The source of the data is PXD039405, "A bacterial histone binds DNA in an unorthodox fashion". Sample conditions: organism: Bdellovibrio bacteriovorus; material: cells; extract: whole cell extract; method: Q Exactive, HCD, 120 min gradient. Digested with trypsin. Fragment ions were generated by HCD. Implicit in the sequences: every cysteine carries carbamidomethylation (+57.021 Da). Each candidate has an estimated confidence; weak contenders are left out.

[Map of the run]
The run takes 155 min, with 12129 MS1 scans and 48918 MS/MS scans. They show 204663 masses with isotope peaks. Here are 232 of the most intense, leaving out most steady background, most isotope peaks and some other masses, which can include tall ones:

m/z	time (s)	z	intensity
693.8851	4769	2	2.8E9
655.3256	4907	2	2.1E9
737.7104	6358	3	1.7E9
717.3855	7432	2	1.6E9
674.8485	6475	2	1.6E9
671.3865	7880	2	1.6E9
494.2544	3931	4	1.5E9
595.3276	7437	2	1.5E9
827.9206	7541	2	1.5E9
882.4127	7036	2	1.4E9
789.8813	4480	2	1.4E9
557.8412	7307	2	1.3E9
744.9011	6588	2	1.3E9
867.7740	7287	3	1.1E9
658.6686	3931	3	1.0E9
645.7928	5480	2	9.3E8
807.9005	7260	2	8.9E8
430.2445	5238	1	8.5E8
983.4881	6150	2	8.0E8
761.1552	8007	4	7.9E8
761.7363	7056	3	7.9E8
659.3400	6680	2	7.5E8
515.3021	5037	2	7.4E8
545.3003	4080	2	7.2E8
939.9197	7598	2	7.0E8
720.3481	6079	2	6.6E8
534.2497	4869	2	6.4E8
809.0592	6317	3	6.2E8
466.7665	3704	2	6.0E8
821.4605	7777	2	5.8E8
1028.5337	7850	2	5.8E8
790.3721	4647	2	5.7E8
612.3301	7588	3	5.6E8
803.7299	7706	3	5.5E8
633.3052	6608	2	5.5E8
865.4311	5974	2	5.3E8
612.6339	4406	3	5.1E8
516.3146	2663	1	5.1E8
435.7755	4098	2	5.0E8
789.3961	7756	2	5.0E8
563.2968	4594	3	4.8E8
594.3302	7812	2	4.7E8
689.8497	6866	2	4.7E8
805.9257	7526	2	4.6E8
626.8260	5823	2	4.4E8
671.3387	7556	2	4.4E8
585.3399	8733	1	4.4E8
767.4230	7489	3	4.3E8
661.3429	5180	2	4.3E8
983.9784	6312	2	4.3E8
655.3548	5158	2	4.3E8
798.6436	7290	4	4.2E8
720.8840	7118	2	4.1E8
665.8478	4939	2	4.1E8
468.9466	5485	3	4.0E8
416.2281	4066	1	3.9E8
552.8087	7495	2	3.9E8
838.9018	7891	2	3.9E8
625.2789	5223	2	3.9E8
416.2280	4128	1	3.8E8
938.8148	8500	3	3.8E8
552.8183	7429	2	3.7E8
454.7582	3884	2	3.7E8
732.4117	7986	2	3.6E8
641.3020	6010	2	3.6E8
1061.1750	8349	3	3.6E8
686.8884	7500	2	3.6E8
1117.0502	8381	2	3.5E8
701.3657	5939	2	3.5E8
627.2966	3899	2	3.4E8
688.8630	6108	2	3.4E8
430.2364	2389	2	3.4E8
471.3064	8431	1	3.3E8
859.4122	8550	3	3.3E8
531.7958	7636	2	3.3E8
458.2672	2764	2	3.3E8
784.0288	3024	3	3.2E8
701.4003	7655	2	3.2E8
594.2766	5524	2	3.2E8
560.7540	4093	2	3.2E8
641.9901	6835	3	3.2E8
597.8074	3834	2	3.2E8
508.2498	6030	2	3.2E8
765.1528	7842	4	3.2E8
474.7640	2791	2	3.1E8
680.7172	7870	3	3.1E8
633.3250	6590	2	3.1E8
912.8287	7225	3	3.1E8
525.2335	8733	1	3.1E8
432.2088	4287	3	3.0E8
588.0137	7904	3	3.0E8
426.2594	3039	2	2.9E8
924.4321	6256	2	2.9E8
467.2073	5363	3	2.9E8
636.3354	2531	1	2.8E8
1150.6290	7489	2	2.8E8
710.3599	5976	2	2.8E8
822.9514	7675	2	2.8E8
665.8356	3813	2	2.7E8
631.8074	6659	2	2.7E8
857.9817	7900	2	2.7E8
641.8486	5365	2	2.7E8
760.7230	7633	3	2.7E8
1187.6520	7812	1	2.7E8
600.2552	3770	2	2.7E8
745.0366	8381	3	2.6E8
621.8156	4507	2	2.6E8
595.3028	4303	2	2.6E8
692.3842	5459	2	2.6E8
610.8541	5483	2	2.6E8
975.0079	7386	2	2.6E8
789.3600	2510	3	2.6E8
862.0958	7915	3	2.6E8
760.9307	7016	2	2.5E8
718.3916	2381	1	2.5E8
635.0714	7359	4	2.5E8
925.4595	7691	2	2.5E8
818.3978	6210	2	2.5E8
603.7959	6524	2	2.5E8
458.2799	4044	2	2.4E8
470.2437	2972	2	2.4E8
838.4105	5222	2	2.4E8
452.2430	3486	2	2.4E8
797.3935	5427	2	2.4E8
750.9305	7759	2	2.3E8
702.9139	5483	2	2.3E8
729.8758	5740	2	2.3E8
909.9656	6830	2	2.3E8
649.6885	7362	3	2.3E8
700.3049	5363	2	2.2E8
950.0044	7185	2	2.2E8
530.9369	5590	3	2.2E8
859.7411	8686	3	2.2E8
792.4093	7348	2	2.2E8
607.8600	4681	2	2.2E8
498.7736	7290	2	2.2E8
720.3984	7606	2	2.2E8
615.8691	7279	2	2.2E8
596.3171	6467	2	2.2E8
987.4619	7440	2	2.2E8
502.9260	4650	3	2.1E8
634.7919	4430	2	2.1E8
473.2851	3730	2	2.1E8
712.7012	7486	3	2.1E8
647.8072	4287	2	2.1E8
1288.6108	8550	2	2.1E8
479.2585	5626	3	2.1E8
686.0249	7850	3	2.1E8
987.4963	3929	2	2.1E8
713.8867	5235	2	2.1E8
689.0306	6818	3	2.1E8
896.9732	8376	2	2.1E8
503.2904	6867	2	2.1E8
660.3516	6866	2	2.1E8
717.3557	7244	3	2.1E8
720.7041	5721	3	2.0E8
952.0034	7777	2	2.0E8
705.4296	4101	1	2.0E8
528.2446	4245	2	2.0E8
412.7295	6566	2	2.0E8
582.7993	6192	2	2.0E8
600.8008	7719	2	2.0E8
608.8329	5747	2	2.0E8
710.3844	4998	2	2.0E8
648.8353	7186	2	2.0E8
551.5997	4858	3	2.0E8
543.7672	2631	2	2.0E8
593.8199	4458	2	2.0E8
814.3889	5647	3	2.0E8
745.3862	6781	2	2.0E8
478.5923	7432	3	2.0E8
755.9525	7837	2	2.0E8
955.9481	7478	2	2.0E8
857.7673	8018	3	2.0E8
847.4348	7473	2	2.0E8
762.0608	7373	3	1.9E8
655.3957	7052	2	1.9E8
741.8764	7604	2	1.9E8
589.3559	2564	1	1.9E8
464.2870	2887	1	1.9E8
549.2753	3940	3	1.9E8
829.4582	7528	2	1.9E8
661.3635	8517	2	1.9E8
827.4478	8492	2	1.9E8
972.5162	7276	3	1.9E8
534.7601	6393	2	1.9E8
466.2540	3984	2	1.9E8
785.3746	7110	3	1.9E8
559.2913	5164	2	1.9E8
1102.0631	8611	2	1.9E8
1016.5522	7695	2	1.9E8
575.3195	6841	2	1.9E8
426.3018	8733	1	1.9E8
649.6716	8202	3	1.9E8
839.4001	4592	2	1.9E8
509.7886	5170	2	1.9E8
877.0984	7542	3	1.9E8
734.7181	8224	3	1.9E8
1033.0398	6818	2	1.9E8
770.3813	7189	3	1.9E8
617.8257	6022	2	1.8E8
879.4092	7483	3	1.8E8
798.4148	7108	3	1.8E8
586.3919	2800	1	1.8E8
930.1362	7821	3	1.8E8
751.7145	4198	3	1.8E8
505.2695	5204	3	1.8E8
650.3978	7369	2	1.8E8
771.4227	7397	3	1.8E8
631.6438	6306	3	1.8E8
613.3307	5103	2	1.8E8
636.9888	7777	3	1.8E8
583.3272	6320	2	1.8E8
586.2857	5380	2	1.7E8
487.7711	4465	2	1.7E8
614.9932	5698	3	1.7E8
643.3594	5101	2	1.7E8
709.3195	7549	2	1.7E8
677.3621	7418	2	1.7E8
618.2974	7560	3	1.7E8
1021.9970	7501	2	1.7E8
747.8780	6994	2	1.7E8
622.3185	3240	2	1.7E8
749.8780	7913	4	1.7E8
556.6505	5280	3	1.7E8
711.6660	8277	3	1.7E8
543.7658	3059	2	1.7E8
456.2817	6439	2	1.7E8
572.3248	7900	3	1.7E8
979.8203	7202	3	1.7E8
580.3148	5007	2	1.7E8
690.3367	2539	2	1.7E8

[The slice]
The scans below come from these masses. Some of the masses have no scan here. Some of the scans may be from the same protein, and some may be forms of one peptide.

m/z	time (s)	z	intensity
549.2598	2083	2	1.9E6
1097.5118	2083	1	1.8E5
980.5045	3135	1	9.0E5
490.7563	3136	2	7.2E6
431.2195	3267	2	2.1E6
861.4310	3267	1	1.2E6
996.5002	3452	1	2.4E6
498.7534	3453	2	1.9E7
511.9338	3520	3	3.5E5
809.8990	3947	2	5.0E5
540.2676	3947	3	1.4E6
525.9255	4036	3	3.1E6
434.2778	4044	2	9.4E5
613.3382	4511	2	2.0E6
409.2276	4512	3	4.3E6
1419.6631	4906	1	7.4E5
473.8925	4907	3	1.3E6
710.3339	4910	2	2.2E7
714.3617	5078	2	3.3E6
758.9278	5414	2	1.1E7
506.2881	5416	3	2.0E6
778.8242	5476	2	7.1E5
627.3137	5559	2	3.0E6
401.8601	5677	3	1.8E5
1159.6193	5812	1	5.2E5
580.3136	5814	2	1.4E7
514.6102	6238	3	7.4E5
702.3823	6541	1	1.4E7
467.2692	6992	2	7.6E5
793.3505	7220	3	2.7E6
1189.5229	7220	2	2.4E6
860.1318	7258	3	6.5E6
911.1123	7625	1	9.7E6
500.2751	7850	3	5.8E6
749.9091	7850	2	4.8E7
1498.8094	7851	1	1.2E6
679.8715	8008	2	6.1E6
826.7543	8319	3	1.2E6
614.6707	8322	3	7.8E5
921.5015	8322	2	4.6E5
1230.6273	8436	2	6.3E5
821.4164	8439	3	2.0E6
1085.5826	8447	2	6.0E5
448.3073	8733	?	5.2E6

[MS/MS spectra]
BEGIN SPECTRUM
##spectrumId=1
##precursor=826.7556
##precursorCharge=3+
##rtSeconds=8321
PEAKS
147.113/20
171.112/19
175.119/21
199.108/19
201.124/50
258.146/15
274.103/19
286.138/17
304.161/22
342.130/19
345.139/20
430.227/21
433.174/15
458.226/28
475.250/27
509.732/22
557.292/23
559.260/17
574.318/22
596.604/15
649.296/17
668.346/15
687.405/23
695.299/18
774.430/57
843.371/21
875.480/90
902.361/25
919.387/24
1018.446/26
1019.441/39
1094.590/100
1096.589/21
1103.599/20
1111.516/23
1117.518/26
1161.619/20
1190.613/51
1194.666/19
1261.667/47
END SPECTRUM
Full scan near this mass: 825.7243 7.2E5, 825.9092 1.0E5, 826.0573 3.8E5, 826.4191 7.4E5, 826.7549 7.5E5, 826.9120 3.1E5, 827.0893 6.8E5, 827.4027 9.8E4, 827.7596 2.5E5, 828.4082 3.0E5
Fragment ions:
147.11  y1 +K
475.25  y4 +EAQ
574.32  y5 +V
687.41  y6 +L
774.43  y7 +S
875.48  y8 +T
1103.60  y10 +DI
1190.61  y11 +S
1261.67  y12 +A
919.39  b9
1018.45  b10 +V
1117.52  b11 +V
258.15  y2-NH3
458.23  y4-NH3
557.29  y5-NH3
902.36  b9-NH3
171.11  int(VA)
201.12  int(SL)
274.10  int(ASD)
286.14  int(EGV)
433.17  int(EGVM[Oxidation])
1019.44  b10 M+1
Ranking:
1. SNEGVM[Oxidation]EGVVVVASDITSLVEAQK via the M+1 peak (99%)
Source protein: histidine kinase (cheA, Q6MKI4)

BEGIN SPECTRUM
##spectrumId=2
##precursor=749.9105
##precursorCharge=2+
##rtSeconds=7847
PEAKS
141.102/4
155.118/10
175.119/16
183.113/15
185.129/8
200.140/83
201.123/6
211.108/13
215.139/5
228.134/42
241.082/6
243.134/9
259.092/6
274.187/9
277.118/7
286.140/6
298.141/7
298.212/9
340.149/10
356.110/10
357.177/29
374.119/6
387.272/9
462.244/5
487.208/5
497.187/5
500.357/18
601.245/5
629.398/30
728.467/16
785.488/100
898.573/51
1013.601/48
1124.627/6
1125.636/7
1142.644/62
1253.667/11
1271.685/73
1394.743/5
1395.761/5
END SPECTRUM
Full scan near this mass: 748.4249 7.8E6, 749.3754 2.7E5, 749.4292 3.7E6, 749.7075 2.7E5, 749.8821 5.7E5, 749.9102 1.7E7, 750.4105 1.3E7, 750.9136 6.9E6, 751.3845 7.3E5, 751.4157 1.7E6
Fragment ions:
175.12  y1 +R
274.19  y2 +V
387.27  y3 +L
500.36  y4 +L
629.40  y5 +E
728.47  y6 +V
785.49  y7 +G
898.57  y8 +L
1013.60  y9 +D
1142.64  y10 +E
1271.69  y11 +E
228.13  b2 +NL
357.18  b3 +E
601.25  b5 +ED
1124.63  y10-H2O
1253.67  y11-H2O
211.11  b2-NH3
340.15  b3-NH3
200.14  a2
215.14  int(LE-CO)
241.08  int(EE-H2O)
243.13  int(LE)
259.09  int(EE)
286.14  int(DLG)
356.11  int(EED-H2O)
374.12  int(EED)
1125.64  y10-H2O M+1
Ranking:
1. NLEEDLGVELLVR (99%)
Source protein: LysR family transcriptional regulator (B9G79_13235, A0A1Z3NAF6)

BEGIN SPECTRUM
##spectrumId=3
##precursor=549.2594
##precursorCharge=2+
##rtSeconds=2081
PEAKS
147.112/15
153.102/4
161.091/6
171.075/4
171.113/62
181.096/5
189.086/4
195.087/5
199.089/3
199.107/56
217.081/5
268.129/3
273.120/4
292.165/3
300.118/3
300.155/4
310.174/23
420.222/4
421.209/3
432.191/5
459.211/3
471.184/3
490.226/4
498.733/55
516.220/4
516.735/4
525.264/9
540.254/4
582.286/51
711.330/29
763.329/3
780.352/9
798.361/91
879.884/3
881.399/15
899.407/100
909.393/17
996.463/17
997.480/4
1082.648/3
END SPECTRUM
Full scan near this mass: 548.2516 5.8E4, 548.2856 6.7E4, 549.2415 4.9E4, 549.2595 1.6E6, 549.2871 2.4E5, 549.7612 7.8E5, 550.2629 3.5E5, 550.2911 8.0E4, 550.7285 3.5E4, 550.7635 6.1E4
Fragment ions:
147.11  y1 +K
310.17  y2 +Y
525.26  y4 +SQ
582.29  y5 +G
711.33  y6 +E
798.36  y7 +S
899.41  y8 +T
996.46  y9 +P
498.73  y9++
199.11  b2 +TP
300.16  b3 +T
292.17  y2-H2O
420.22  y3-H2O
421.21  y3-NH3
780.35  y7-H2O
881.40  y8-H2O
490.23  y9-NH3++
181.10  b2-H2O
171.11  a2
540.25  precursor-H2O++
161.09  int(TS-CO)
171.08  int(TS-H2O)
189.09  int(TS)
217.08  int(SE)
273.12  int(GSQ)
Ranking:
1. TPTSEGSQYK (99%)
Source protein: Type II secretion system protein GspN (Bd1583, Q6MMP3)

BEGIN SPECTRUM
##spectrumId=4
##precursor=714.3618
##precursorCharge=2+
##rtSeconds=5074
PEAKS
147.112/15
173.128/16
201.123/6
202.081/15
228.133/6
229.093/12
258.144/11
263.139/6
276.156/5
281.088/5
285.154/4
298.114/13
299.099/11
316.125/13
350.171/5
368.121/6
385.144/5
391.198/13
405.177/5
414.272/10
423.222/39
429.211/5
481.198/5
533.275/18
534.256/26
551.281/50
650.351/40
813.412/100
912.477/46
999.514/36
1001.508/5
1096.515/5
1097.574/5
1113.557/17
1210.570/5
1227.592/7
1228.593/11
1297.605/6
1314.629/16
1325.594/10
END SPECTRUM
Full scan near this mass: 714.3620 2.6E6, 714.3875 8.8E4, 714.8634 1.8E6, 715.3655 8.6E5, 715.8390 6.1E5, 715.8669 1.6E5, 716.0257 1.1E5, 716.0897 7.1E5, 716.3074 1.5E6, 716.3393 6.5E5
Fragment ions:
147.11  y1 +K
276.16  y2 +E
423.22  y3 +F
551.28  y4 +Q
650.35  y5 +V
813.41  y6 +Y
912.48  y7 +V
999.51  y8 +S
1113.56  y9 +N
1227.59  y10 +N
1314.63  y11 +S
201.12  b2 +LS
429.21  b4 +NN
258.14  y2-H2O
533.28  y4-H2O
534.26  y4-NH3
1096.52  y9-NH3
1210.57  y10-NH3
1297.61  y11-NH3
173.13  a2
202.08  int(SN)
228.13  int(VQ)
229.09  int(NN)
263.14  int(VY)
298.11  int(SNN-H2O)
316.13  int(SNN)
350.17  int(SVY)
391.20  int(YVQ)
405.18  int(QFE)
Ranking:
1. LSNNSVYVQFEK (99%)
Source protein: Type II secretion system protein GspN (Bd1583, Q6MMP3)

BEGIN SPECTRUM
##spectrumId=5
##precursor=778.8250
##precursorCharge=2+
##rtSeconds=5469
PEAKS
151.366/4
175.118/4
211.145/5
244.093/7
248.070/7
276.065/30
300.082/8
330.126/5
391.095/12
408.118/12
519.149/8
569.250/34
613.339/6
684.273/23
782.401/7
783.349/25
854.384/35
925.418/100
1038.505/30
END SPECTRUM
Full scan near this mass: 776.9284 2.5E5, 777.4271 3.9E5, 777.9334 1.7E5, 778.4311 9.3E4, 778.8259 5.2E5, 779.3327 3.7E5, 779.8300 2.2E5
Fragment ions:
175.12  y1 +R
569.25  y4 +AYC
684.27  y5 +D
783.35  y6 +V
854.38  y7 +A
925.42  y8 +A
1038.51  y9 +I
276.07  b2 +DC
391.10  b3 +D
519.15  b4 +Q
248.07  a2
244.09  int(DQ)
Ranking:
1. DCDQIAAVDAYCR (99%)
Source protein: Uncharacterized protein (Bd2092, Q6MLC1)

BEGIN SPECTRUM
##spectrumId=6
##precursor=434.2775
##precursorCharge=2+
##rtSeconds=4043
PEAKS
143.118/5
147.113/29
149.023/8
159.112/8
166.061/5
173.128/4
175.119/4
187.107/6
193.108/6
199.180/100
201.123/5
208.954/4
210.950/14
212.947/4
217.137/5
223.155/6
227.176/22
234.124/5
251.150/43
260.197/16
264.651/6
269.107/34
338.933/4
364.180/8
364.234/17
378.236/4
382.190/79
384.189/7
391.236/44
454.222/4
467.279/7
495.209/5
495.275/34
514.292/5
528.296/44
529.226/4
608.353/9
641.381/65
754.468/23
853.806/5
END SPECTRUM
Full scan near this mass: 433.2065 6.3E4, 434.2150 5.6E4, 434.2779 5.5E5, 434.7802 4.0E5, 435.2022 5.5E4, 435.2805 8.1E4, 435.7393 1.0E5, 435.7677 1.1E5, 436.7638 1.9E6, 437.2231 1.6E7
Fragment ions:
147.11  y1 +K
260.20  y2 +I
391.24  y3 +M
528.30  y4 +H
264.65  y4++
641.38  y5 +I
754.47  y6 +I
227.18  b2 +LI
608.35  b5 +IHM
199.18  a2
223.16  int(IH-CO)
251.15  int(IH)
269.11  int(HM)
364.23  int(IIH)
382.19  int(IHM)
495.28  int(IIHM)
Ranking:
1. LIIHMIK (99%)
Source protein: histidine kinase (cheA, Q6MKI4)

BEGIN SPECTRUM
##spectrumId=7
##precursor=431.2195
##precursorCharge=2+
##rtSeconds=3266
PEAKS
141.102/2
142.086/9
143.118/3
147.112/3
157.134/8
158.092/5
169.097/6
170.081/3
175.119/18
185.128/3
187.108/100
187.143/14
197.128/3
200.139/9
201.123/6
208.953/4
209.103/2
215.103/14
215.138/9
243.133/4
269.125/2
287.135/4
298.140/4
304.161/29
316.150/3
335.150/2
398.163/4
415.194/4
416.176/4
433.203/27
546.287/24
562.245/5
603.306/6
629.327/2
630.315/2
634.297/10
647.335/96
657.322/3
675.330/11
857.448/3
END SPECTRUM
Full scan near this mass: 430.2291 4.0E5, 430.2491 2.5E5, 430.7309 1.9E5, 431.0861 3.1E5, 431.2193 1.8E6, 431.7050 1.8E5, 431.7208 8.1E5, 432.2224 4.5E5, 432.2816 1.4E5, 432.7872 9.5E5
Fragment ions:
175.12  y1 +R
304.16  y2 +E
433.20  y3 +E
546.29  y4 +L
647.34  y5 +T
215.10  b2 +DV
316.15  b3 +T
158.09  y1-NH3
287.14  y2-NH3
415.19  y3-H2O
416.18  y3-NH3
629.33  y5-H2O
630.32  y5-NH3
298.14  b3-H2O
187.11  a2
187.14  int(TL-CO)
197.13  int(TL-H2O)
201.12  int(VT)
215.14  int(TL)
243.13  int(LE)
Ranking:
1. DVTLEER (99%)
Source protein: histidine kinase (cheA, Q6MKI4)

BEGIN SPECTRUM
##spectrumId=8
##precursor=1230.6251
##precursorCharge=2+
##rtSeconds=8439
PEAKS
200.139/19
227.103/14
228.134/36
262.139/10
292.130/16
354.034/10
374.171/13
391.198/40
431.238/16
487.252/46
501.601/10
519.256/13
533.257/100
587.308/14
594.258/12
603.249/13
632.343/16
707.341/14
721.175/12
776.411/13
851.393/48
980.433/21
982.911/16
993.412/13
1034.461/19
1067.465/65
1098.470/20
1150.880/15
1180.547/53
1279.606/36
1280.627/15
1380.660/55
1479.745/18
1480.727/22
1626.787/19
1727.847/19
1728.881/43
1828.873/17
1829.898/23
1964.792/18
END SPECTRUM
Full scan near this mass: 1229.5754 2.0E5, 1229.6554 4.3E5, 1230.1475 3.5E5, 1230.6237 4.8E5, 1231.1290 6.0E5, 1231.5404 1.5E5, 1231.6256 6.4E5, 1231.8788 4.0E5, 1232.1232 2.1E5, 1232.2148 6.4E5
Fragment ions:
262.14  y2 +DK
707.34  y7
851.39  y9 +GS
980.43  y10 +E
1067.47  y11 +S
1180.55  y12 +I
1279.61  y13 +V
1380.66  y14 +T
1479.75  y15 +V
1626.79  y16 +F
1727.85  y17 +T
1828.87  y18 +T
228.13  b2 +NL
391.20  b3 +Y
519.26  b4 +Q
632.34  b5 +L
374.17  b3-NH3
200.14  a2
292.13  int(YQ)
Ranking:
1. NLYQLTTFVTVISEGSMTAAADK (99%)
Source protein: LysR family transcriptional regulator (B9G79_13235, A0A1Z3NAF6)

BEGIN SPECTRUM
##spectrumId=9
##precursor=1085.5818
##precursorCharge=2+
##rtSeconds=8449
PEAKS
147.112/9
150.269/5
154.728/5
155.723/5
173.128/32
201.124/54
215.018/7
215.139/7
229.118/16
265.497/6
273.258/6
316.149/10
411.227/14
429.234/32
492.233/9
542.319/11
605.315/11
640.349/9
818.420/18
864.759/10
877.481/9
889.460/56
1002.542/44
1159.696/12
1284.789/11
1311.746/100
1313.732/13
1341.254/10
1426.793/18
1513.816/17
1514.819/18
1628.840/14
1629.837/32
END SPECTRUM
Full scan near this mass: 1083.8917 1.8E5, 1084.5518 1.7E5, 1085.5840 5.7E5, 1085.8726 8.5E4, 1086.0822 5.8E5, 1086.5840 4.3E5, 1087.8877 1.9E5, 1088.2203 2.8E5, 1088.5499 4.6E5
Fragment ions:
147.11  y1 +K
492.23  y4 +ETD
605.32  y5 +L
818.42  y7 +NV
889.46  y8 +A
1002.54  y9 +I
1311.75  y12 +PVI
1426.79  y13 +D
1513.82  y14 +S
1628.84  y15 +D
201.12  b2 +SL
429.23  b4 +LD
542.32  b5 +L
411.23  b4-H2O
173.13  a2
229.12  int(LD)
316.15  int(LDS)
1514.82  y14 M+1
Ranking:
1. SLLDLDSDPVIIANVLETDK (99%)
Source protein: DNA-3-methyladenine glycosylase II (Bd0253, Q6MR46)

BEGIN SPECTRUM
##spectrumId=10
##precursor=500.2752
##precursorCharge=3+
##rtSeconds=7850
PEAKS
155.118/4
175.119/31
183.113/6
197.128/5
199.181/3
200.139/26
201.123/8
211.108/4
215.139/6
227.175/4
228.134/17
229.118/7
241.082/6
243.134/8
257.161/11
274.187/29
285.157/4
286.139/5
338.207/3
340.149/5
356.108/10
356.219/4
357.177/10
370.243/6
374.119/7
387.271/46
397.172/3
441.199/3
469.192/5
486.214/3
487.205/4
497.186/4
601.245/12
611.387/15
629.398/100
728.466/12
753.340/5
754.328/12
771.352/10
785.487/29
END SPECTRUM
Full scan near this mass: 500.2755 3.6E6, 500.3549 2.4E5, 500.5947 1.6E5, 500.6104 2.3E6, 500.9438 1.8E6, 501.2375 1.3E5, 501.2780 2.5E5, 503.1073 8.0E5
The same neutral mass as scan 2, in a different charge state and at about the same time. Recurring here: scan 2's b3, b5, y1, y2, y3, y5, y6 and y7.
Fragment ions:
175.12  y1 +R
274.19  y2 +V
387.27  y3 +L
629.40  y5 +EL
728.47  y6 +V
785.49  y7 +G
228.13  b2 +NL
357.18  b3 +E
486.21  b4 +E
601.25  b5 +D
771.35  b7 +LG
257.16  y2-NH3
370.24  y3-NH3
611.39  y5-H2O
211.11  b2-NH3
340.15  b3-NH3
469.19  b4-NH3
753.34  b7-H2O
754.33  b7-NH3
200.14  a2
199.18  int(LL-CO)
201.12  int(DL-CO)
215.14  int(LE-CO)
227.18  int(LL)
229.12  int(DL)
243.13  int(LE)
286.14  int(DLG)
338.21  int(ELL-H2O)
356.11  int(EED-H2O)
356.22  int(ELL)
374.12  int(EED)
487.21  int(LEED)
Ranking:
1. NLEEDLGVELLVR (99%)
Source protein: LysR family transcriptional regulator (B9G79_13235, A0A1Z3NAF6)

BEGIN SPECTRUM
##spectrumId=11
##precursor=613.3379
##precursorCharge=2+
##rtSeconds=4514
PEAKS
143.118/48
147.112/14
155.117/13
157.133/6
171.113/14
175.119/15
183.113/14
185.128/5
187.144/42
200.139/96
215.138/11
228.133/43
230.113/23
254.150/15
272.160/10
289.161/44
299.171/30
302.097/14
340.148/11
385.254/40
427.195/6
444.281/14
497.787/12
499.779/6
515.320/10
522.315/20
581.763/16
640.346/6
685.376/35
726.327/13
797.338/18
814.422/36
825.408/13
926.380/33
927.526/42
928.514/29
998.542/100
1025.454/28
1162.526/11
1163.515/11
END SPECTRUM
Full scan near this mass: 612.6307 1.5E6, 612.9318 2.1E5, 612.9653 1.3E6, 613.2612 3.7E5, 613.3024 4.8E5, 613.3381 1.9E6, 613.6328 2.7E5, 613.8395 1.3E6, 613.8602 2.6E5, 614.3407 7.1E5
Fragment ions:
175.12  y1 +R
385.25  y3 +PL
522.32  y4 +H
685.38  y5 +Y
814.42  y6 +E
998.54  y8 +AL
499.78  y8++
228.13  b2 +NI
299.17  b3 +A
200.14  a2
157.13  int(IA-CO)
185.13  int(IA)
Ranking:
1. NIALEYHPLR (99%)
Source protein: histidine kinase (cheA, Q6MKI4)
Likely also present: GITISTTHVEYETDNR [z=3] - b2 171.11, b3 272.16, y2 289.16, y6 797.34, y7 926.38, y8 1025.45

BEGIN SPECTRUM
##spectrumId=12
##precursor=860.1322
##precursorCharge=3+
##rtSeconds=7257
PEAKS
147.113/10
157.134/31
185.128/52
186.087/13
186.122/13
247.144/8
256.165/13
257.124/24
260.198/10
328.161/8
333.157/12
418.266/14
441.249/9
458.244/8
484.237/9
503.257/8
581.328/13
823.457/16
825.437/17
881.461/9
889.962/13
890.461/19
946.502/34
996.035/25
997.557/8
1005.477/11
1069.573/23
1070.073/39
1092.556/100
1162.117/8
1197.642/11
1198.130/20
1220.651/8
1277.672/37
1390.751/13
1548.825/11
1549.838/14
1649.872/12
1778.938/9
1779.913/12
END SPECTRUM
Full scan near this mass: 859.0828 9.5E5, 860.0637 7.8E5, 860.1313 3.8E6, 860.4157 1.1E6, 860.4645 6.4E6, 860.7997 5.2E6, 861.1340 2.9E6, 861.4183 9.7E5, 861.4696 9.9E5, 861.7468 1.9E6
Fragment ions:
147.11  y1 +K
260.20  y2 +I
418.27  y4 +GT
581.33  y5 +Y
823.46  y7 +EL
1092.56  y10 +PGD
1220.65  y11 +K
1277.67  y12 +G
1390.75  y13 +I
1548.83  y15 +GT
1649.87  y16 +T
825.44  y16++
889.96  y17++ +E
946.50  y18++ +I
996.04  y19++ +V
1069.57  y20++ +F
1162.12  y22++ +GQ
1197.64  y23++ +A
185.13  b2 +LA
256.17  b3 +A
441.25  b5 +GQ
157.13  a2
186.09  int(GQ)
186.12  int(GK)
247.14  int(FV)
257.12  int(AGQ)
328.16  int(AAGQ)
333.16  int(GQF)
890.46  y17++ M+1
1070.07  y20++ M+1
1549.84  y15 M+1
Ranking:
1. LAAGQFVIETGTIGKPGDELYGTIK (99%)
Source protein: Type II secretion system protein GspN (Bd1583, Q6MMP3)

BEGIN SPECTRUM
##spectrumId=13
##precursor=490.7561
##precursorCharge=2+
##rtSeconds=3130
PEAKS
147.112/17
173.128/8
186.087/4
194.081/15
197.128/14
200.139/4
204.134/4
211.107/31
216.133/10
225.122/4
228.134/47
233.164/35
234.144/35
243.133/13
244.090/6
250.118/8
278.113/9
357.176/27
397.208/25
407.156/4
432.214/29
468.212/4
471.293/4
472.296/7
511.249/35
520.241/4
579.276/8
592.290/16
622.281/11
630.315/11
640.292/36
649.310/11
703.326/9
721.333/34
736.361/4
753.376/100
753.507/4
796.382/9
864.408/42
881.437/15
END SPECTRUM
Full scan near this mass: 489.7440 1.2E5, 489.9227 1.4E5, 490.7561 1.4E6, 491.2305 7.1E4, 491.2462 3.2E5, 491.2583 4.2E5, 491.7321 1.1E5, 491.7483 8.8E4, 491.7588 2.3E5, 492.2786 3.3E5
Fragment ions:
147.11  y1 +K
234.14  y2 +S
397.21  y3 +Y
511.25  y4 +N
640.29  y5 +E
753.38  y6 +L
881.44  y7 +Q
228.13  b2 +VQ
216.13  y2-H2O
622.28  y5-H2O
864.41  y7-NH3
432.21  y7-H2O++
211.11  b2-NH3
200.14  a2
225.12  int(LE-H2O)
243.13  int(LE)
250.12  int(NY-CO)
278.11  int(NY)
357.18  int(LEN)
407.16  int(ENY)
520.24  int(LENY)
Ranking:
1. VQLENYSK (99%)
Source protein: histidine kinase (cheA, Q6MKI4)

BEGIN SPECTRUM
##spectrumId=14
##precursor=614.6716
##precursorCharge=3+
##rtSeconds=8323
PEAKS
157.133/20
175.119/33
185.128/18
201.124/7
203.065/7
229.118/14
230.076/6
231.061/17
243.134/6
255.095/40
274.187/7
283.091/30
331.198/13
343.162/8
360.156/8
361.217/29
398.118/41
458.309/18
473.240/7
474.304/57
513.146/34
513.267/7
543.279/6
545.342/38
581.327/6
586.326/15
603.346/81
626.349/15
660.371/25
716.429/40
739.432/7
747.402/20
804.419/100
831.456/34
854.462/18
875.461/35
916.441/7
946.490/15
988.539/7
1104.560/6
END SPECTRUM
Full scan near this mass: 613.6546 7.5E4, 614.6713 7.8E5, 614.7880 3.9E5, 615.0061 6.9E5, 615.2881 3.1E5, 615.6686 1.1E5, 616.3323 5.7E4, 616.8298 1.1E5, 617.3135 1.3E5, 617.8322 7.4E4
Fragment ions:
175.12  y1 +R
458.31  y4 +GLL
545.34  y5 +S
660.37  y6 +D
747.40  y7 +S
804.42  y8 +G
875.46  y9 +A
988.54  y10 +L
185.13  b2 +AL
513.27  b5 +VND
626.35  b6 +L
739.43  b7 +I
854.46  b8 +D
543.28  y11-H2O++
157.13  a2
201.12  int(DL-CO)
203.07  int(SD)
229.12  int(DL)
230.08  int(ND)
343.16  int(NDL)
Ranking:
1. ALVNDLIDLAGSDSGLLR (99%)
Source protein: DNA-3-methyladenine glycosylase II (Bd0253, Q6MR46)

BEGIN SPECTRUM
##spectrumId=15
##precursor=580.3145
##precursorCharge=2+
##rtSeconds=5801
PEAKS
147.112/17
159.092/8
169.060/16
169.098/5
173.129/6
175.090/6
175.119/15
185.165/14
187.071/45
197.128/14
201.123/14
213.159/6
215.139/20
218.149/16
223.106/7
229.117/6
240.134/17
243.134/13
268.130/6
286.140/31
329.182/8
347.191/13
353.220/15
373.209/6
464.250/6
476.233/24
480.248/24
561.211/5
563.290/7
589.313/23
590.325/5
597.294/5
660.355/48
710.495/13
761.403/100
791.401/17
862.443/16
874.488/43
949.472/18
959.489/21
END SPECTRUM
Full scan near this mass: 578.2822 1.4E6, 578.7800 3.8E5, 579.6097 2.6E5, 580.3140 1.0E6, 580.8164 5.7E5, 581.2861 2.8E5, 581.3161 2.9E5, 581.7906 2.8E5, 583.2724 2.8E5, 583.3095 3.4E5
Fragment ions:
147.11  y1 +K
218.15  y2 +A
347.19  y3 +E
476.23  y4 +E
589.31  y5 +L
660.36  y6 +A
761.40  y7 +T
874.49  y8 +I
187.07  b2 +EG
286.14  b3 +V
201.12  y2-NH3
329.18  y3-H2O
169.06  b2-H2O
268.13  b3-H2O
185.17  int(VI-CO)
197.13  int(IT-H2O)
213.16  int(VI)
215.14  int(IT)
243.13  int(LE)
Ranking:
1. EGVITALEEAK (99%)
Source protein: histidine kinase (cheA, Q6MKI4)

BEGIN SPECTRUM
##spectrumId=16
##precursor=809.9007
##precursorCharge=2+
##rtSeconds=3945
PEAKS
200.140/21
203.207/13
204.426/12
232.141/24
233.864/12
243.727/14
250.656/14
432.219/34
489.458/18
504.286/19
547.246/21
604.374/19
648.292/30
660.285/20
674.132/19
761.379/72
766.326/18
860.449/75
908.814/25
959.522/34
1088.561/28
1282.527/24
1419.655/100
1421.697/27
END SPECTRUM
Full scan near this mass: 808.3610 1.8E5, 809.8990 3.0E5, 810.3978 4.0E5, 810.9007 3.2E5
Fragment ions:
232.14  y2 +GR
432.22  y4 +AE
547.25  y5 +D
648.29  y6 +T
761.38  y7 +L
860.45  y8 +V
959.52  y9 +V
1088.56  y10 +E
1419.66  y13 +SDE
200.14  b2 +AK
660.29  b6
Ranking:
1. AKSDEEVVLTDAEGR (99%)
Source protein: Uncharacterized protein (Bd2092, Q6MLC1)

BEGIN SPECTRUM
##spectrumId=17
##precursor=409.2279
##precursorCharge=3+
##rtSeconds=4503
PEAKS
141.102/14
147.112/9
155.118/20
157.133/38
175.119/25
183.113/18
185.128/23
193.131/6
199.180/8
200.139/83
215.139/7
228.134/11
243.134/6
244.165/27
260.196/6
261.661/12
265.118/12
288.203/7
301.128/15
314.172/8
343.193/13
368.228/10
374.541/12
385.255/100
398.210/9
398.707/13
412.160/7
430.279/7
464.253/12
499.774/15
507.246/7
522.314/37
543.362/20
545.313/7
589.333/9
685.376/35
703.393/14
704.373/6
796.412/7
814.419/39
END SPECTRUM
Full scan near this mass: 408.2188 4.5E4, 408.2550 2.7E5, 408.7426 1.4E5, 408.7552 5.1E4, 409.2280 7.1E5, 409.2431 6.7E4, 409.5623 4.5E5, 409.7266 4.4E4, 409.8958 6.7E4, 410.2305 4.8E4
The same neutral mass as scan 11, at another charge and at about the same time. The peaks in common include scan 11's b2, y1, y3, y4, y5, y6 and y8++.
Fragment ions:
175.12  y1 +R
288.20  y2 +L
385.26  y3 +P
193.13  y3++
522.31  y4 +H
261.66  y4++
685.38  y5 +Y
343.19  y5++
814.42  y6 +E
464.25  y7++ +L
499.77  y8++ +A
228.13  b2 +NI
368.23  y3-NH3
796.41  y6-H2O
398.71  y6-H2O++
200.14  a2
157.13  int(IA-CO)
185.13  int(IA)
215.14  int(LE-CO)
243.13  int(LE)
301.13  int(YH)
314.17  int(ALE)
Ranking:
1. NIALEYHPLR (99%)
Source protein: histidine kinase (cheA, Q6MKI4)

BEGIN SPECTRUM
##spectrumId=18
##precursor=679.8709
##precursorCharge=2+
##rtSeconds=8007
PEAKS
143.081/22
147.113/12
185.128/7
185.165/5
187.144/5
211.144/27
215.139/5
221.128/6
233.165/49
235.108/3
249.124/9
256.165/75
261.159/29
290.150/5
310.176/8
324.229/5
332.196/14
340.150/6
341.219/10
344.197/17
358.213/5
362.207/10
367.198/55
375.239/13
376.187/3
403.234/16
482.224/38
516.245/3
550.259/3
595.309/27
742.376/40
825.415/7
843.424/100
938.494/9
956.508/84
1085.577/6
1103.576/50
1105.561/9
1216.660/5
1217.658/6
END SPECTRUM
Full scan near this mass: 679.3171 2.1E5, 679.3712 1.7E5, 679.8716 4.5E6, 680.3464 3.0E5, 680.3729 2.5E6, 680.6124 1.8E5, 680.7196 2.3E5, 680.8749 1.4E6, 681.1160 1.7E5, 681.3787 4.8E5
Fragment ions:
147.11  y1 +K
310.18  y2 +Y
367.20  y3 +G
482.22  y4 +D
595.31  y5 +I
742.38  y6 +F
843.42  y7 +T
956.51  y8 +L
1103.58  y9 +F
1216.66  y10 +L
143.08  b2 +AA
256.17  b3 +L
403.23  b4 +F
825.42  y7-H2O
938.49  y8-H2O
375.24  a4
185.13  int(AL)
187.14  int(LT-CO)
215.14  int(LT)
221.13  int(TF-CO)
233.17  int(LF-CO)
249.12  int(TF)
261.16  int(LF)
332.20  int(ALF)
344.20  int(FLT-H2O)
362.21  int(FLT)
376.19  int(FID)
1217.66  y10 M+1
Ranking:
1. AALFLTFIDGYK (99%)
Source protein: Type II secretion system protein GspN (Bd1583, Q6MMP3)

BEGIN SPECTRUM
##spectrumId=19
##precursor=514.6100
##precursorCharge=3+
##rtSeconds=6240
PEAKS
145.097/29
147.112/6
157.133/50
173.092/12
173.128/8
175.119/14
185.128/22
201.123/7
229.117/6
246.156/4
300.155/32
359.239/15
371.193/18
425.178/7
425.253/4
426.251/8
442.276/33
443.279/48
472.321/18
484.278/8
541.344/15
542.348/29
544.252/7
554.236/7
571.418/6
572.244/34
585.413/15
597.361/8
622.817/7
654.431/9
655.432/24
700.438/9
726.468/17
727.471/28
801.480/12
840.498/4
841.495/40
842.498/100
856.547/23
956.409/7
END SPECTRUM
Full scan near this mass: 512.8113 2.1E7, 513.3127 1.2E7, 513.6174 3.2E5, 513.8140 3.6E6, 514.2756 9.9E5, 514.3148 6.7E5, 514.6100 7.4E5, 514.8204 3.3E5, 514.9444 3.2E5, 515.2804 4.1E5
Fragment ions:
175.12  y1 +R
246.16  y2 +A
359.24  y3 +I
472.32  y4 +I
585.41  y5 +L
700.44  y6 +D
801.48  y7 +T
425.18  b4
572.24  b5 +F
956.41  b9
554.24  b5-H2O
544.25  a5
Ranking:
1. HTDAFPATDLIIAR via the M+1 peak (99%)
Source protein: DNA-3-methyladenine glycosylase II (Bd0253, Q6MR46)

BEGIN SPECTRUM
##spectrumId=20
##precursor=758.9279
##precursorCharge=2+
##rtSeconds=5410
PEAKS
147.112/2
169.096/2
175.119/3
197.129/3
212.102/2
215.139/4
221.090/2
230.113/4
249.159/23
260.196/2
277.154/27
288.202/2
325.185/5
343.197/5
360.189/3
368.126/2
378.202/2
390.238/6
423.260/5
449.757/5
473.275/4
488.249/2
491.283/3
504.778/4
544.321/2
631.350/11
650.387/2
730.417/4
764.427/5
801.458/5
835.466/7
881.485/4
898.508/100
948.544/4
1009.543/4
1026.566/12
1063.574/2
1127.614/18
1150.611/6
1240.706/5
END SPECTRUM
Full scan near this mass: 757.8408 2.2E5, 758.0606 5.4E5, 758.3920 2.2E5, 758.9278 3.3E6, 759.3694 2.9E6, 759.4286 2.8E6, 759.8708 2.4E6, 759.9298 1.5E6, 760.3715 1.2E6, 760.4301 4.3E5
Fragment ions:
175.12  y1 +R
288.20  y2 +I
544.32  y4 +QQ
631.35  y5 +S
730.42  y6 +V
801.46  y7 +A
898.51  y8 +P
449.76  y8++
1026.57  y9 +Q
1127.61  y10 +T
1240.71  y11 +L
277.15  b2 +LY
390.24  b3 +L
491.28  b4 +T
881.49  y8-NH3
1009.54  y9-NH3
504.78  y9-H2O++
473.28  b4-H2O
249.16  a2
169.10  int(PA)
197.13  int(LT-H2O)
212.10  int(TQ-H2O)
215.14  int(LT)
230.11  int(TQ)
325.19  int(LTQ-H2O)
343.20  int(LTQ)
360.19  int(YLT-H2O)
378.20  int(YLT)
Ranking:
1. LYLTQPAVSQQIR (99%)
Source protein: LysR family transcriptional regulator (B9G79_13235, A0A1Z3NAF6)
Likely also present: YGM[Oxidation]SDLANGAVYIK [z=2] - y1 147.11, b2 221.09, y2 260.20, b3 368.13, y3 423.26, y6 650.39, y7 764.43, y8 835.47, y9 948.54, y10 1063.57, y11 1150.61

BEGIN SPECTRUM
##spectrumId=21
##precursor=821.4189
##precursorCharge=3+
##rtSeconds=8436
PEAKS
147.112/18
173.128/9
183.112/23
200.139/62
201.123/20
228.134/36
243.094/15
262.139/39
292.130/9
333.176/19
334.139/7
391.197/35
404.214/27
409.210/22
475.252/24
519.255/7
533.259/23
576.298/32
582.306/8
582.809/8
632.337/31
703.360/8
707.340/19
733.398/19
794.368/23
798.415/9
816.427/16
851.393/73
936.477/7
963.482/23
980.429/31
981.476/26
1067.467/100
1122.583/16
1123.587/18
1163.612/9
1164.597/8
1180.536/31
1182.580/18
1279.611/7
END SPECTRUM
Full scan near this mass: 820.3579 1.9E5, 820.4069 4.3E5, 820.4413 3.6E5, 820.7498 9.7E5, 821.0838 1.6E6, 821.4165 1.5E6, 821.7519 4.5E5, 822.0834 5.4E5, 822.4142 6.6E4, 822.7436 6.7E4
Fragment ions:
147.11  y1 +K
262.14  y2 +D
333.18  y3 +A
404.21  y4 +A
475.25  y5 +A
576.30  y6 +T
707.34  y7 +M
794.37  y8 +S
851.39  y9 +G
980.43  y10 +E
1067.47  y11 +S
1180.54  y12 +I
1279.61  y13 +V
228.13  b2 +NL
391.20  b3 +Y
519.26  b4 +Q
632.34  b5 +L
733.40  b6 +T
816.43  b7-H2O
963.48  b8-H2O
1163.61  b10-H2O
1164.60  b10-NH3
200.14  a2
173.13  int(VT-CO)
183.11  int(VT-H2O)
201.12  int(VT)
292.13  int(YQ)
Ranking:
1. NLYQLTTFVTVISEGSMTAAADK via the M+2 peak (99%)
Source protein: LysR family transcriptional regulator (B9G79_13235, A0A1Z3NAF6)

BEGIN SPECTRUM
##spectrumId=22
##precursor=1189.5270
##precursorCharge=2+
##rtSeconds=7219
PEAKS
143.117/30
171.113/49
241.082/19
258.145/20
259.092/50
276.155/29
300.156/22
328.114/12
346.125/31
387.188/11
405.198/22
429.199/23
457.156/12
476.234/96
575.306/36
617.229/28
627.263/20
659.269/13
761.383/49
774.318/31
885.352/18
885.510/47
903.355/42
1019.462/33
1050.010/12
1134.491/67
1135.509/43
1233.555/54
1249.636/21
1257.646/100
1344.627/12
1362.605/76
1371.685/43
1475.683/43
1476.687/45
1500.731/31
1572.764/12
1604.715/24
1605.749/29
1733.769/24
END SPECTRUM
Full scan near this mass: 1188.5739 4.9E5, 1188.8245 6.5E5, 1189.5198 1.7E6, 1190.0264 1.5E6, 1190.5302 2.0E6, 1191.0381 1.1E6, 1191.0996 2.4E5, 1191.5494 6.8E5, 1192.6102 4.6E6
Fragment ions:
276.16  y2 +EK
405.20  y3 +E
476.23  y4 +A
575.31  y5 +V
761.38  y6 +W
1019.46  y8 +EE
1134.49  y9 +D
1233.56  y10 +V
1362.61  y11 +E
1475.68  y12 +I
1604.72  y13 +E
1733.77  y14 +E
171.11  b2 +AV
300.16  b3 +E
429.20  b4 +E
774.32  b7 +SEE
903.36  b8 +E
258.15  y2-H2O
387.19  y3-H2O
627.26  b6-H2O
885.35  b8-H2O
143.12  a2
241.08  int(EE-H2O)
259.09  int(EE)
328.11  int(EES-H2O)
346.13  int(EES)
1476.69  y12 M+1
Ranking:
1. AVEESEEEIEVDEEWVAEEK (99%)
Source protein: Uncharacterized protein (Bd2092, Q6MLC1)

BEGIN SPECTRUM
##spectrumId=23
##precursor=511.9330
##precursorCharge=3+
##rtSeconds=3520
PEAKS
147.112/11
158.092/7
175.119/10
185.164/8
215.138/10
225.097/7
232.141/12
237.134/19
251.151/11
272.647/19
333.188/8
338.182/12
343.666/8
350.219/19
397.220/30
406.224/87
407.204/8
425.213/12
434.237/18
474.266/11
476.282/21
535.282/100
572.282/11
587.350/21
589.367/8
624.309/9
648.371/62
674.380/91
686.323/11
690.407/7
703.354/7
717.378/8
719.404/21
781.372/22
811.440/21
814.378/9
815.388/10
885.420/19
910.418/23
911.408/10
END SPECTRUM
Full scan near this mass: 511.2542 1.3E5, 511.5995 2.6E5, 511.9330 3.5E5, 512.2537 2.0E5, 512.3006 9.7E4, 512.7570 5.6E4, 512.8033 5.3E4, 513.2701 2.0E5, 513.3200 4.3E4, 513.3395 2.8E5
Fragment ions: nothing assigned
Ranking: unknown
Part of the spectrum fits: VLHSILEGR [z=2] - y1 175.12, y2 232.14, b3 350.22, y4 474.27, y5 587.35, y6 674.38, y7 811.44

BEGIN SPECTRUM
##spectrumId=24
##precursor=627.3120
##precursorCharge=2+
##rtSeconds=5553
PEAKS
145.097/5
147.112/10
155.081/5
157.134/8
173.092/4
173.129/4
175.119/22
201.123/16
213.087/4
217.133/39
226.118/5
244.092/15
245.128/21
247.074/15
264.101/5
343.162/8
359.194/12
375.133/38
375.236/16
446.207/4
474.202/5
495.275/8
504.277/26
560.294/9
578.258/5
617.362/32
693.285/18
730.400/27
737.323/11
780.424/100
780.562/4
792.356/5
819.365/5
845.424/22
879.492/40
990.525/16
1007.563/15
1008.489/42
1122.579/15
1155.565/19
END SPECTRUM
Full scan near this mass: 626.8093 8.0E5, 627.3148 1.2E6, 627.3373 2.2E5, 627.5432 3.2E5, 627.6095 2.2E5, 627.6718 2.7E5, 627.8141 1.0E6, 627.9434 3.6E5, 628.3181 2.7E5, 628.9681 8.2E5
Fragment ions:
175.12  y1 +R
375.24  y3 +SI
504.28  y4 +E
617.36  y5 +I
780.42  y6 +Y
879.49  y7 +V
1122.58  y9 +DQ
247.07  b2 +MD
375.13  b3 +Q
474.20  b4 +V
990.53  y8-NH3
495.28  y8-H2O++
446.21  a4
173.13  int(SI-CO)
201.12  int(SI)
244.09  int(DQ)
343.16  int(DQV)
Ranking:
1. MDQVYIESIR (98%)
Source protein: Type II secretion system protein GspN (Bd1583, Q6MMP3)

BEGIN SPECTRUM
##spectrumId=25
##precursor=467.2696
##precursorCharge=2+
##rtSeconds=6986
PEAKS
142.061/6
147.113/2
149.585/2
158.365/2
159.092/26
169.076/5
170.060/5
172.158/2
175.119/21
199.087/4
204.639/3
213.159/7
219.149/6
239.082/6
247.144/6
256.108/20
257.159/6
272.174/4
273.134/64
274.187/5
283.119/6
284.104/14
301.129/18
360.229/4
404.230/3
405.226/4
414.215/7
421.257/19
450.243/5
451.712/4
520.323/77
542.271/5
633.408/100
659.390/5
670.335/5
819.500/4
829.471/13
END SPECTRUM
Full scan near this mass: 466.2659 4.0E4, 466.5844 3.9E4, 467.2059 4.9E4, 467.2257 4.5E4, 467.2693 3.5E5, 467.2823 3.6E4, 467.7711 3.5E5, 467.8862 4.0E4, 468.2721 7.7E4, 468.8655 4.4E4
Fragment ions:
175.12  y1 +R
274.19  y2 +V
421.26  y3 +F
520.32  y4 +V
633.41  y5 +I
301.13  b2 +NW
414.22  b3 +I
257.16  y2-NH3
404.23  y3-NH3
283.12  b2-H2O
284.10  b2-NH3
273.13  a2
213.16  int(IV)
219.15  int(VF-CO)
247.14  int(VF)
360.23  int(IVF)
159.09  imm(W)
Ranking:
1. NWIVFVR (99%)
Source protein: histidine kinase (cheA, Q6MKI4)

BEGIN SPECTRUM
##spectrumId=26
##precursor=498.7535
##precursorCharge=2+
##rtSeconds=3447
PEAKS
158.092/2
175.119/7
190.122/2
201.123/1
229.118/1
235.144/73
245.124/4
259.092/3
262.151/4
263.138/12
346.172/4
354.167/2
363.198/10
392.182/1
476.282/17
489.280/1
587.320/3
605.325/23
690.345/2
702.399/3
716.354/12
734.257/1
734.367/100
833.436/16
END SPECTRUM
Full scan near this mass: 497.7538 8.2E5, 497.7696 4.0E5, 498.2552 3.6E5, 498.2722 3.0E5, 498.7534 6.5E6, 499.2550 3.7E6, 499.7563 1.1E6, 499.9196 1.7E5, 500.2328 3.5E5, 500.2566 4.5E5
Fragment ions:
175.12  y1 +R
262.15  y2 +S
363.20  y3 +T
476.28  y4 +L
605.33  y5 +E
734.37  y6 +E
833.44  y7 +V
263.14  b2 +YV
392.18  b3 +E
158.09  y1-NH3
346.17  y3-NH3
587.32  y5-H2O
716.35  y6-H2O
235.14  a2
201.12  int(VE-CO)
229.12  int(VE)
259.09  int(EE)
Ranking:
1. YVEELTSR (99%)
Source protein: Uncharacterized protein (Bd2092, Q6MLC1)

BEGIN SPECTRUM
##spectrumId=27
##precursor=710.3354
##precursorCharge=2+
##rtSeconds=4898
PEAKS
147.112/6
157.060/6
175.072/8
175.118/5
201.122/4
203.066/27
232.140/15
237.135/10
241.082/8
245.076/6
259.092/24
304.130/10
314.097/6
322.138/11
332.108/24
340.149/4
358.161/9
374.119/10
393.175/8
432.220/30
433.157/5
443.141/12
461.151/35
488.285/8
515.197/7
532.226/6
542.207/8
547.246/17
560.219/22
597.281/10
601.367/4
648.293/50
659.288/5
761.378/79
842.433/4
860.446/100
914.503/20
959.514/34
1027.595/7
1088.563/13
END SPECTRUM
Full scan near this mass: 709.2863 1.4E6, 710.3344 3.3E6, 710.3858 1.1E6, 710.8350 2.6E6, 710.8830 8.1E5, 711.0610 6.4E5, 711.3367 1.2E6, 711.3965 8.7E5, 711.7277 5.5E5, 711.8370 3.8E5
Relative to scan 16, the neutral mass is about 199.13 Da lighter. The peaks in common include that scan's y2, y4, y5, y6, y7, y8, y9 and y10. Shifted by that mass: that scan's b6 to 461.15 (b4 here).
Fragment ions:
175.12  y1 +R
232.14  y2 +G
432.22  y4 +AE
547.25  y5 +D
648.29  y6 +T
761.38  y7 +L
860.45  y8 +V
959.51  y9 +V
1088.56  y10 +E
203.07  b2 +SD
332.11  b3 +E
461.15  b4 +E
560.22  b5 +V
659.29  b6 +V
842.43  y8-H2O
314.10  b3-H2O
443.14  b4-H2O
542.21  b5-H2O
175.07  a2
433.16  a4
532.23  a5
241.08  int(EE-H2O)
245.08  int(DE)
259.09  int(EE)
340.15  int(EEV-H2O)
358.16  int(EEV)
374.12  int(DEE)
Ranking:
1. SDEEVVLTDAEGR (99%)
Source protein: Uncharacterized protein (Bd2092, Q6MLC1)

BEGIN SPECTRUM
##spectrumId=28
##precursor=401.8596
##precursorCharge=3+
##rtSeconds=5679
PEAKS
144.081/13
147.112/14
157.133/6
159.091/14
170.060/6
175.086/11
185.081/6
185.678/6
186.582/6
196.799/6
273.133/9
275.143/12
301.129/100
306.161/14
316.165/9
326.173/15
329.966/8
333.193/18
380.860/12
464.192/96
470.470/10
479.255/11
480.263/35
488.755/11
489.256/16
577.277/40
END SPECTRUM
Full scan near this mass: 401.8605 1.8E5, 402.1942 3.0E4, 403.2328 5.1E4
Fragment ions:
147.11  y1 +K
333.19  y2 +W
480.26  y3 +F
301.13  b2 +YH
464.19  b3 +Y
577.28  b4 +L
316.17  y2-NH3
273.13  a2
159.09  imm(W)
Ranking:
1. YHYLM[Oxidation]FWK (99%)
Source protein: Uncharacterized protein (Bd2092, Q6MLC1)

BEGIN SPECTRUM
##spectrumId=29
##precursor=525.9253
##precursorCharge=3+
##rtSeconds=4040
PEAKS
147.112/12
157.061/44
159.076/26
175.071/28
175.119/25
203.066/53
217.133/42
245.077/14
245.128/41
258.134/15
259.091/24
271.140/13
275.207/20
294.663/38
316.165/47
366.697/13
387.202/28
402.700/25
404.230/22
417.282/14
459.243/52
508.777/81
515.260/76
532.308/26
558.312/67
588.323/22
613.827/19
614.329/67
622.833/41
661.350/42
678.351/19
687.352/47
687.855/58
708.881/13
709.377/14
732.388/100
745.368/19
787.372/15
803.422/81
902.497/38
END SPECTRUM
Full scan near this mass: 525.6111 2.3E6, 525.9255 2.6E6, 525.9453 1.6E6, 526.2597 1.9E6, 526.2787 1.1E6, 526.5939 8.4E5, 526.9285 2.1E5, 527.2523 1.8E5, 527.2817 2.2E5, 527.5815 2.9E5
Relative to scan 27, this peptide measures about 156.10 Da heavier. Shared peaks include scan 27's b2 and y1. Moved by the same mass: scan 27's y4 to 588.32 (y5 here).
Fragment ions:
175.12  y1 +R
588.32  y5
294.66  y5++
402.70  y7++ +TD
459.24  y8++ +L
508.78  y9++ +V
558.31  y10++ +V
622.83  y11++ +E
687.35  y12++ +E
203.07  b2 +SD
787.37  y7-NH3
613.83  y11-H2O++
678.35  y12-H2O++
175.07  a2
245.08  int(DE)
259.09  int(EE)
687.86  y12++ M+1
Ranking:
1. SDEEVVLTDAEGRR (99%)
Source protein: Uncharacterized protein (Bd2092, Q6MLC1)
Likely also present: GTPFAAQVAAEDAAKK [z=3] - y1 147.11, b2 159.08, y2 275.21, y4 417.28, y5 532.31, y6 661.35, y7 732.39, y8 803.42, y9 902.50

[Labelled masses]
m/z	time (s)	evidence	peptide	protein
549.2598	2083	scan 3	TPTSEGSQYK	Type II secretion system protein GspN (Q6MMP3)
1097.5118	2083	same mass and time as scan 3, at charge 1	TPTSEGSQYK	Type II secretion system protein GspN (Q6MMP3)
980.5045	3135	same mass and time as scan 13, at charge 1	VQLENYSK	cheA
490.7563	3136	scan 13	VQLENYSK	cheA
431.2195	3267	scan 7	DVTLEER	cheA
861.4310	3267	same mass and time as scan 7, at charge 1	DVTLEER	cheA
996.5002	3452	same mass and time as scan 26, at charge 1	YVEELTSR	Uncharacterized protein (Q6MLC1)
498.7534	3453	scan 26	YVEELTSR	Uncharacterized protein (Q6MLC1)
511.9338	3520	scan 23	not assigned	-
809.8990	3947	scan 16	AKSDEEVVLTDAEGR	Uncharacterized protein (Q6MLC1)
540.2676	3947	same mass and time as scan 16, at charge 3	AKSDEEVVLTDAEGR	Uncharacterized protein (Q6MLC1)
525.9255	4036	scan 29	SDEEVVLTDAEGRR	Uncharacterized protein (Q6MLC1)
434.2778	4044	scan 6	LIIHMIK	cheA
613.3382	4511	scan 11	NIALEYHPLR	cheA
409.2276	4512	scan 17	NIALEYHPLR	cheA
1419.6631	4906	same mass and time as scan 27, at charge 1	SDEEVVLTDAEGR	Uncharacterized protein (Q6MLC1)
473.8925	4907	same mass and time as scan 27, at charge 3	SDEEVVLTDAEGR	Uncharacterized protein (Q6MLC1)
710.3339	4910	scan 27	SDEEVVLTDAEGR	Uncharacterized protein (Q6MLC1)
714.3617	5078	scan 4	LSNNSVYVQFEK	Type II secretion system protein GspN (Q6MMP3)
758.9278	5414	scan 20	LYLTQPAVSQQIR	LysR family transcriptional regulator (A0A1Z3NAF6)
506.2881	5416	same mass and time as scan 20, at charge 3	LYLTQPAVSQQIR	LysR family transcriptional regulator (A0A1Z3NAF6)
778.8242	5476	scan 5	DCDQIAAVDAYCR	Uncharacterized protein (Q6MLC1)
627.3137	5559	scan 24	MDQVYIESIR	Type II secretion system protein GspN (Q6MMP3)
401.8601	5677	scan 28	YHYLM[Oxidation]FWK	Uncharacterized protein (Q6MLC1)
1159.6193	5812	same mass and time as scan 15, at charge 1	EGVITALEEAK	cheA
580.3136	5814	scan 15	EGVITALEEAK	cheA
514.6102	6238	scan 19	HTDAFPATDLIIAR via the M+1 peak	DNA-3-methyladenine glycosylase II (Q6MR46)
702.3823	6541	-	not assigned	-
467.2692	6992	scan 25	NWIVFVR	cheA
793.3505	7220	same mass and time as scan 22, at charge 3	AVEESEEEIEVDEEWVAEEK	Uncharacterized protein (Q6MLC1)
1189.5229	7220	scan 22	AVEESEEEIEVDEEWVAEEK	Uncharacterized protein (Q6MLC1)
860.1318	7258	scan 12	LAAGQFVIETGTIGKPGDELYGTIK	Type II secretion system protein GspN (Q6MMP3)
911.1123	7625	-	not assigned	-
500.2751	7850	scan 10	NLEEDLGVELLVR	LysR family transcriptional regulator (A0A1Z3NAF6)
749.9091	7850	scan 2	NLEEDLGVELLVR	LysR family transcriptional regulator (A0A1Z3NAF6)
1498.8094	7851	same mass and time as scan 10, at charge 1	NLEEDLGVELLVR	LysR family transcriptional regulator (A0A1Z3NAF6)
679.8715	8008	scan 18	AALFLTFIDGYK	Type II secretion system protein GspN (Q6MMP3)
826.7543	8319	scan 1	SNEGVM[Oxidation]EGVVVVASDITSLVEAQK via the M+1 peak	cheA
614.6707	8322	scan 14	ALVNDLIDLAGSDSGLLR	DNA-3-methyladenine glycosylase II (Q6MR46)
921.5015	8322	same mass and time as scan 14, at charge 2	ALVNDLIDLAGSDSGLLR	DNA-3-methyladenine glycosylase II (Q6MR46)
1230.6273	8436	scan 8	NLYQLTTFVTVISEGSMTAAADK	LysR family transcriptional regulator (A0A1Z3NAF6)
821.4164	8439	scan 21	NLYQLTTFVTVISEGSMTAAADK via the M+2 peak	LysR family transcriptional regulator (A0A1Z3NAF6)
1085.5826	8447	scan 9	SLLDLDSDPVIIANVLETDK	DNA-3-methyladenine glycosylase II (Q6MR46)
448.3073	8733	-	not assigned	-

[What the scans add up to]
- Scans 1, 6, 7, 11, 13, 15, 17 and 25: 7 peptides of histidine kinase (cheA, Q6MKI4). These scans cover residues 103-116, 129-147, 254-287 and 298-304 of its 649 residues.
- Scans 2, 8, 10, 20 and 21: 3 peptides of LysR family transcriptional regulator (B9G79_13235, A0A1Z3NAF6). These scans cover residues 3-51 of its 301 residues.
- Scans 3, 4, 12, 18 and 24: 5 peptides of Type II secretion system protein GspN (Bd1583, Q6MMP3). These scans cover residues 49-60, 73-82, 221-245 and 282-303 of its 321 residues.
- Scans 5, 16, 22, 26, 27, 28 and 29: 7 peptides of Uncharacterized protein (Bd2092, Q6MLC1). These scans cover residues 149-184, 190-210 and 227-234 of its 298 residues.
- Scans 9, 14 and 19: 3 peptides of DNA-3-methyladenine glycosylase II (Bd0253, Q6MR46). These scans cover residues 271-290, 330-347 and 427-440 of its 479 residues.